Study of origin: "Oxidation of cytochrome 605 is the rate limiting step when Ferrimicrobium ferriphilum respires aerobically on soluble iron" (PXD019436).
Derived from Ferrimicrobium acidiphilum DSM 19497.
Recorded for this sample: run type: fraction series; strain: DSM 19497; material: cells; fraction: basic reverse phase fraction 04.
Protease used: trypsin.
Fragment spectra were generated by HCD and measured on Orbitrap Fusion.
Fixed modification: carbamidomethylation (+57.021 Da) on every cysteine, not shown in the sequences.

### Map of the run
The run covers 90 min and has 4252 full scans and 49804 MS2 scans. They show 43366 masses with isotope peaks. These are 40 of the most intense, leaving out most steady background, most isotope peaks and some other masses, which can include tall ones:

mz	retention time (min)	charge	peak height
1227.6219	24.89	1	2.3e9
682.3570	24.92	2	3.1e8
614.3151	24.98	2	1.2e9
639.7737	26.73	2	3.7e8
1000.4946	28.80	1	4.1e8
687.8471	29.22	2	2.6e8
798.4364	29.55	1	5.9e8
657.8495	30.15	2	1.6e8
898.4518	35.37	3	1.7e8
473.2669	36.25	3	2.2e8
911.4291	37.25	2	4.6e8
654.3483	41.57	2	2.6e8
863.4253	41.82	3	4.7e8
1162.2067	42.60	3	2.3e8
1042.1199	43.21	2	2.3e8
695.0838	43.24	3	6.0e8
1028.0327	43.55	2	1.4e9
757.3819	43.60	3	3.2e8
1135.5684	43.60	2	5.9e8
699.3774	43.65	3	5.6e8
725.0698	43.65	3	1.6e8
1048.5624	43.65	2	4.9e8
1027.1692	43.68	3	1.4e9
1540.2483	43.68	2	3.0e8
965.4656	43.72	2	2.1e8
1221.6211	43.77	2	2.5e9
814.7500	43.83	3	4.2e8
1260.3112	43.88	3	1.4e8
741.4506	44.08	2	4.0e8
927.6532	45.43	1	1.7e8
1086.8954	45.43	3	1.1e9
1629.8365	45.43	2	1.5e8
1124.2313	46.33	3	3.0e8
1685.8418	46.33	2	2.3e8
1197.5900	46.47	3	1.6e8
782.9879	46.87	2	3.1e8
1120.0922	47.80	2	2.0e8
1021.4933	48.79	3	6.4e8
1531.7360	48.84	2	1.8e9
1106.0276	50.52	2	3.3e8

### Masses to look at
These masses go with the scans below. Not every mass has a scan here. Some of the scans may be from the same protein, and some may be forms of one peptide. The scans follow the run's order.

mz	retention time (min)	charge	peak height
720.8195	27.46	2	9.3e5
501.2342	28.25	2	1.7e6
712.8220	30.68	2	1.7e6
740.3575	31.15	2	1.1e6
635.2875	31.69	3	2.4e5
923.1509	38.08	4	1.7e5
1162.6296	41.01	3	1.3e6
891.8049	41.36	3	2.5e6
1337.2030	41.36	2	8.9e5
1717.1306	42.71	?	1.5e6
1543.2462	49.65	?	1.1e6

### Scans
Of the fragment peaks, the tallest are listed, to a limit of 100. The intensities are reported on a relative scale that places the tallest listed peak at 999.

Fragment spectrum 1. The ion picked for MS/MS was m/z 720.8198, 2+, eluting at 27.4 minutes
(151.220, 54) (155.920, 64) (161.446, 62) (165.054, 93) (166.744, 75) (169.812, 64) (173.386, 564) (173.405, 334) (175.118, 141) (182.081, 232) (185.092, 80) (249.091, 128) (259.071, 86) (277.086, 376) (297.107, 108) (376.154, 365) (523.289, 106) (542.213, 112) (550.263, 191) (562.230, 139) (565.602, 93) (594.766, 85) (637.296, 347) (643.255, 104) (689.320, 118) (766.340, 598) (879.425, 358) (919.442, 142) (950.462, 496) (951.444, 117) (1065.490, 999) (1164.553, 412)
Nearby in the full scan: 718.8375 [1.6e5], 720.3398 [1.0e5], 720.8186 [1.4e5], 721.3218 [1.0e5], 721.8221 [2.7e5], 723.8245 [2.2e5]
Assignments: 1065.49 [y9]; 766.34 [y6]; 950.46 [y8]; 1164.55 [y10]; 277.09 [b2]; 376.15 [b3]; 879.43 [y7]; 637.30 [y5]; 550.26 [y4]; 175.12 [y1]; 249.09 [a2]; 185.09 [internal-SP]
Possible sequences:
* M[Oxidation]EVDAIESPYDR - 99%
Source protein: Transcription termination/antitermination protein NusG (nusG, A0A0D8FWQ0)

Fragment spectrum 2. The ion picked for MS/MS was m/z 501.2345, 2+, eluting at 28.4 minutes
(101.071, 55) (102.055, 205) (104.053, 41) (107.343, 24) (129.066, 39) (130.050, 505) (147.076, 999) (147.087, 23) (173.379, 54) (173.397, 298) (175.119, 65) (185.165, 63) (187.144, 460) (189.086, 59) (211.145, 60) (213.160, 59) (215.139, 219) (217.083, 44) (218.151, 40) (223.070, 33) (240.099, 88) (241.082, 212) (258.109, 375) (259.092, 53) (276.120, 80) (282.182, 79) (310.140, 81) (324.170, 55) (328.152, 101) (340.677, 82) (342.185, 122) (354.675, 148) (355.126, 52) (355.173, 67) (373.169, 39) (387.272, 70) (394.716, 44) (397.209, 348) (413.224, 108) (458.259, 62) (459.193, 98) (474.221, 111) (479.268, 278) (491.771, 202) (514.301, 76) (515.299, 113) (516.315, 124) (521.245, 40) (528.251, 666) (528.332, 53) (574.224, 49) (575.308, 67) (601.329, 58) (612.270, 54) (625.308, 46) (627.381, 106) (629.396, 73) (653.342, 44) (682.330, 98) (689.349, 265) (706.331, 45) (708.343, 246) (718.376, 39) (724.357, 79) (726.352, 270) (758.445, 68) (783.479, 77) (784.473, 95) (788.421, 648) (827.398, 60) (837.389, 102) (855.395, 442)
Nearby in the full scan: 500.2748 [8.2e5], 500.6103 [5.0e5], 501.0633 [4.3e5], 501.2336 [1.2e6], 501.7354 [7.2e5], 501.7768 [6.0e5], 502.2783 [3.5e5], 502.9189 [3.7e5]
Assignments: 147.08 [y1]; 528.25 [b5]; 130.05 [y1-NH3]; 855.40 [b8]; 258.11 [y2-H2O]; 397.21 [internal-PLAD]; 726.35 [b7]; 708.34 [b7-H2O]; 102.06 [Imm-E]; 342.19 [b3]; 474.22 [y4]; 413.22 [b4]; 837.39 [b8-H2O]; 328.15 [internal-PTE]; 310.14 [internal-PTE-H2O]; 276.12 [y2]; 282.18 [internal-PLA]; 211.15 [internal-PL]; 827.40 [a8]; 101.07 [Imm-Q]; 259.09 [y2-NH3]; 625.31 [b6]; 104.05 [Imm-M]; 129.07 [y1-H2O]
Possible sequences:
* MPLADPTEQ - 99%
Source protein: Menaquinol-cytochrome c reductase cytochrome c subunit (qcrC, A0A0D8FWD7)

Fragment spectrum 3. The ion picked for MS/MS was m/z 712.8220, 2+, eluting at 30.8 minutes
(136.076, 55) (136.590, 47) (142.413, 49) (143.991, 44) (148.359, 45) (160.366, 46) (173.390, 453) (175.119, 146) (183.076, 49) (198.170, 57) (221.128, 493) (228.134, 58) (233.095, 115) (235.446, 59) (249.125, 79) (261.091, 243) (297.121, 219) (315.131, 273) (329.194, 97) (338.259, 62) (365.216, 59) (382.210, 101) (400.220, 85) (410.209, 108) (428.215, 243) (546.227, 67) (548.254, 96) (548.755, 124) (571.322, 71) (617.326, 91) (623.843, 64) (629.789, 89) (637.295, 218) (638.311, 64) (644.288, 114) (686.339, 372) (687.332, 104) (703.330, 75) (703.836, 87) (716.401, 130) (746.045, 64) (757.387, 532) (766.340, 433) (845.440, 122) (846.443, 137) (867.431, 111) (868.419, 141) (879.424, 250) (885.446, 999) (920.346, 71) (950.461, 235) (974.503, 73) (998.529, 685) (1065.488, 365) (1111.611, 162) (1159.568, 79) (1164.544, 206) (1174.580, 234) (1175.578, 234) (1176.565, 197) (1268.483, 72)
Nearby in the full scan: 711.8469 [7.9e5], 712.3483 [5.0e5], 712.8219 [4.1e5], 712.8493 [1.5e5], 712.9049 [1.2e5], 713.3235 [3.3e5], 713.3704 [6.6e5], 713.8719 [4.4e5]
Against scan 1, this peptide measures about 16.00 Da lighter. Recurring here: that scan's y1, y5, y6, y7, y8 and y9. Shifted by that mass: that scan's b2 to 261.09.
Assignments: 766.34 [y6]; 1065.49 [y9]; 879.42 [y7]; 261.09 [b2]; 950.46 [y8]; 637.30 [y5]; 175.12 [y1]; 233.10 [a2]; 546.23 [b5]; 136.08 [Imm-Y]
Possible sequences:
* MEVDAIESPYDR - 99%
Source protein: Transcription termination/antitermination protein NusG (nusG, A0A0D8FWQ0)

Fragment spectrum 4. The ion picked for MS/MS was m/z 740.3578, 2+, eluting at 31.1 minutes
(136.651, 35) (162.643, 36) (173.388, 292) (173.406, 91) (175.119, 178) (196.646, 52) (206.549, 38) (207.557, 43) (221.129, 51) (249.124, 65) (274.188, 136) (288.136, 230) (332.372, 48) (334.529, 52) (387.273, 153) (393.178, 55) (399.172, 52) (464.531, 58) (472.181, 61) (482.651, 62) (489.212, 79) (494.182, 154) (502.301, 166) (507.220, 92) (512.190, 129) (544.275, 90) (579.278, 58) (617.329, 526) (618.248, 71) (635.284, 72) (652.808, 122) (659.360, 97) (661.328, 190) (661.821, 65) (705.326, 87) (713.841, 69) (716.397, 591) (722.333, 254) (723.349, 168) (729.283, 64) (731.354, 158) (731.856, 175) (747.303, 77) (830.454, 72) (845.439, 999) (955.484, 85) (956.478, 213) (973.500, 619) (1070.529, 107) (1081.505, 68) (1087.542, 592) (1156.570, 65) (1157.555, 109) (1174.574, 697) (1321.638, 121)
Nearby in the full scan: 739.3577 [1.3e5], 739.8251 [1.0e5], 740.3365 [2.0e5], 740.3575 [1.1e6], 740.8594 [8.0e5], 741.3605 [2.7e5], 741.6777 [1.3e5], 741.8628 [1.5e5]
Assignments: 845.44 [y7]; 1174.57 [y10]; 973.50 [y8]; 1087.54 [y9]; 716.40 [y6]; 617.33 [y5]; 288.14 [b3-H2O]; 956.48 [y8-NH3]; 661.33 [y11++]; 175.12 [y1]; 731.86 [precursor-H2O++ M+1]; 502.30 [y4]; 731.35 [precursor-H2O++]; 387.27 [y3]; 274.19 [y2]; 652.81 [y11-NH3++]; 1321.64 [y11]; 1157.56 [y10-NH3]; 507.22 [b5]; 544.28 [y9++]; 955.48 [y8-H2O]; 489.21 [b5-H2O]; 747.30 [b7-NH3]; 635.28 [b6]; 618.25 [b6-NH3]; 1156.57 [y10-H2O]; 249.12 [internal-TF]; 579.28 [y10-NH3++]; 393.18 [b4]; 221.13 [internal-TF-CO]
Possible sequences:
* GTFSNQEVDDIVR - 99%
Source protein: Menaquinol-cytochrome c reductase cytochrome c subunit (qcrC, A0A0D8FWD7)

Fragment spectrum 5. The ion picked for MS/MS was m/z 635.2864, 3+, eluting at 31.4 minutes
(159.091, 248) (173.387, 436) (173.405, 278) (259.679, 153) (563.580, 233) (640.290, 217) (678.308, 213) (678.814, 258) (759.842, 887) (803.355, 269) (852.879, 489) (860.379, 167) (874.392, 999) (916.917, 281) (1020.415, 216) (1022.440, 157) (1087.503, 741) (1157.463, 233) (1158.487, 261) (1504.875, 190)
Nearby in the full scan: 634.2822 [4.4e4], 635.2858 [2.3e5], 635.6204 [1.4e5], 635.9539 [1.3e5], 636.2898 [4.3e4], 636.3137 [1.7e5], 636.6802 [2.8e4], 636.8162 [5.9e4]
Assignments: 759.84 [y12++]; 852.88 [y13++]; 916.92 [y15++]; 678.81 [y11++ M+1]; 159.09 [Imm-W]; 1157.46 [y9]; 1020.42 [y8]; 678.31 [y11++]; 860.38 [y7]
Possible sequences:
* AGAWYVVHCYSGYENK - 90%
Source protein: Transcription termination/antitermination protein NusG (nusG, A0A0D8FWQ0)

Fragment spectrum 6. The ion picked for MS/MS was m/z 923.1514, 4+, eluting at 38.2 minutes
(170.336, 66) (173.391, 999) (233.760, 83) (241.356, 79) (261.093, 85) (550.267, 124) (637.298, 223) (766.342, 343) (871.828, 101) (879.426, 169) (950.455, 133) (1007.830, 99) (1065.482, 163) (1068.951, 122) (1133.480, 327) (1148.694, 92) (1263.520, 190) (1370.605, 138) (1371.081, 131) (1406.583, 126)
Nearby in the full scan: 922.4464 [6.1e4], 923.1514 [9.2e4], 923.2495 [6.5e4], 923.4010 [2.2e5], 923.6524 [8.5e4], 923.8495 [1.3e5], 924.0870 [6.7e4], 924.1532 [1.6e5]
Against scan 3, the neutral mass is about 2264.95 Da heavier. Shared peaks include scan 3's y5, y6, y7, y8 and y9.
Assignments: 766.34 [y6]; 1133.48 [b22++]; 637.30 [y5]; 1263.52 [b24++]; 879.43 [y7]; 1065.48 [y9]; 950.46 [y8]; 550.27 [y4]; 1068.95 [b21++]
Possible sequences:
* ELGDVGVDHIDHGEASDGFADEMEVDAIESPYDR - 90%
Source protein: Transcription termination/antitermination protein NusG (nusG, A0A0D8FWQ0)

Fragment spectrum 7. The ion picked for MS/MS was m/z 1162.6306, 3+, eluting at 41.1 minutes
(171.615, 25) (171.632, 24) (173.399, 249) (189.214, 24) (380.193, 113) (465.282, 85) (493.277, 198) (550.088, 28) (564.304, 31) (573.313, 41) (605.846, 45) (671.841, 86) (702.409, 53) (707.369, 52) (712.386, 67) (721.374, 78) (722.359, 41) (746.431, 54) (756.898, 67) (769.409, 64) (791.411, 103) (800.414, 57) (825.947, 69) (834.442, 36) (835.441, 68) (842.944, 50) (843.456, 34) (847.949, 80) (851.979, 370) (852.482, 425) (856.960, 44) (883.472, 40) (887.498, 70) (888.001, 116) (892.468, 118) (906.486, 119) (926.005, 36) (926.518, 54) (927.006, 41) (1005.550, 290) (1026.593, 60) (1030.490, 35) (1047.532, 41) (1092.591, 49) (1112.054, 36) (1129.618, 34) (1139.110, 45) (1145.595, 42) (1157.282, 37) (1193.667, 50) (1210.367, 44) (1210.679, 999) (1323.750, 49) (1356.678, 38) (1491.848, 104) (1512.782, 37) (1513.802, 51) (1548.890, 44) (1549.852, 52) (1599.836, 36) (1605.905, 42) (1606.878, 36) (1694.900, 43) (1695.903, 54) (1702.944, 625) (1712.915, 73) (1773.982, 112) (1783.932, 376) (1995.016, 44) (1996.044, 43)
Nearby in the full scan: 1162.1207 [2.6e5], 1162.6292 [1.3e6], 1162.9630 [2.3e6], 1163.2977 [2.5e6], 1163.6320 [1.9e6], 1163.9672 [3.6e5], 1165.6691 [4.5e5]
Assignments: no ion series assigned
Possible sequences: no peptide assigned

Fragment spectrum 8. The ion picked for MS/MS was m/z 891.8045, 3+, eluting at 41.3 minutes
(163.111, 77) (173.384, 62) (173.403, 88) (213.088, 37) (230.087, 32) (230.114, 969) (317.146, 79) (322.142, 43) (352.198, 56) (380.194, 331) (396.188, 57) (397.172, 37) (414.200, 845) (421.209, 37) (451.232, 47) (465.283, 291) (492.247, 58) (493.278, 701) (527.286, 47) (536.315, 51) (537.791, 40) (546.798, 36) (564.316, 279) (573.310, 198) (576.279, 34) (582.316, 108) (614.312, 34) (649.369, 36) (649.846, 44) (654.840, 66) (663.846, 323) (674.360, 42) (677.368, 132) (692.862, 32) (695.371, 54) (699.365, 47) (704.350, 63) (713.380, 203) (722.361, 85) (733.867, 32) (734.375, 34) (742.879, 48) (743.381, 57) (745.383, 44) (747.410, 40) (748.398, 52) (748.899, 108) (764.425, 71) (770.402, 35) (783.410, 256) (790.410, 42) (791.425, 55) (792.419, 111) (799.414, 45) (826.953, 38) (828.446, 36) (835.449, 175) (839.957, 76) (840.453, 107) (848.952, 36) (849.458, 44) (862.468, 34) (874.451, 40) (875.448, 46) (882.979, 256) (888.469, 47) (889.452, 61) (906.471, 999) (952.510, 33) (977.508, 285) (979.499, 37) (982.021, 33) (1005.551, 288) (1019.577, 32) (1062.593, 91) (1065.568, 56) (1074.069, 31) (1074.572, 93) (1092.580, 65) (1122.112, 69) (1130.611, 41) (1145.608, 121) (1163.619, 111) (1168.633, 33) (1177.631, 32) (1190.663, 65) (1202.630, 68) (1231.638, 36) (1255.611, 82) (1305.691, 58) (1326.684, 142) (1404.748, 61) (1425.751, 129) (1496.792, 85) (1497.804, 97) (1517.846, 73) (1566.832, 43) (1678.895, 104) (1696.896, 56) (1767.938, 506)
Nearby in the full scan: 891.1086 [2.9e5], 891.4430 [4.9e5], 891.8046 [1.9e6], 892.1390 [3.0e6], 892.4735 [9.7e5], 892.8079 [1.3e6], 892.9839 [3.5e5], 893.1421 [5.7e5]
Assignments: 230.11 [y2]; 414.20 [y4]; 493.28 [internal-PGGPAI]; 1767.94 [b17]; 380.19 [internal-PGGPA]; 663.85 [b12++]; 1005.55 [b9]; 977.51 [y11]; 783.41 [b15-H2O++]; 713.38 [b13++]; 573.31 [b11-H2O++]; 835.45 [b7]; 1326.68 [b12]; 677.37 [y7-H2O]; 1425.75 [b13]; 1145.61 [b11-H2O]; 1163.62 [b11]; 792.42 [b15++]; 748.90 [b14++]; 582.32 [b11++]; 840.45 [b16-NH3++]; 1678.90 [b16-H2O]; 1497.80 [b14 M+1]; 1074.57 [b10-H2O]; 1496.79 [b14]; 722.36 [b6]; 317.15 [y3]; 839.96 [b16-H2O++]; 654.84 [b12-H2O++]; 1092.58 [b10]; 704.35 [b6-H2O]; 889.45 [b8-NH3]; 396.19 [y4-H2O]; 1696.90 [b16]; 695.37 [y7]; 527.29 [y5]; 888.47 [b8-H2O]; 849.46 [b16++ M+1]; 322.14 [internal-SAY]; 1130.61 [b23++]; 537.79 [b10-H2O++]; 397.17 [y4-NH3]; 213.09 [y2-NH3]; 421.21 [internal-VSAY]; 1231.64 [y14-NH3]; 848.95 [b16++]; 546.80 [b10++]; 952.51 [b19-H2O++]; 1177.63 [y13]; 1074.07 [b22++]
Possible sequences:
* LSHQQQLAVSAYVASLAPGGPAIPSPN - 99%
Source protein: Menaquinol-cytochrome c reductase cytochrome c subunit (qcrC, A0A0D8FWD7)

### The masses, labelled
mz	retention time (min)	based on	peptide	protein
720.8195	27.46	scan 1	M[Oxidation]EVDAIESPYDR	nusG
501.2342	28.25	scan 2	MPLADPTEQ	qcrC
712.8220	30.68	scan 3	MEVDAIESPYDR	nusG
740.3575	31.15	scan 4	GTFSNQEVDDIVR	qcrC
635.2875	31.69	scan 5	AGAWYVVHCYSGYENK	nusG
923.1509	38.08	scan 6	ELGDVGVDHIDHGEASDGFADEMEVDAIESPYDR	nusG
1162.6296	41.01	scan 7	unknown	-
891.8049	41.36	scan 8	LSHQQQLAVSAYVASLAPGGPAIPSPN	qcrC
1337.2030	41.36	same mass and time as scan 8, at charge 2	LSHQQQLAVSAYVASLAPGGPAIPSPN	qcrC
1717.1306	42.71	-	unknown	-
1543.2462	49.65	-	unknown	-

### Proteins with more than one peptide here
- Scans 1, 3, 5 and 6: 3 peptides of Transcription termination/antitermination protein NusG (nusG, A0A0D8FWQ0). These scans cover residues 45-94 of its 257 residues.
- Scans 2, 4 and 8: 3 peptides of Menaquinol-cytochrome c reductase cytochrome c subunit (qcrC, A0A0D8FWD7). These scans cover residues 122-130, 138-164 and 228-240 of its 288 residues.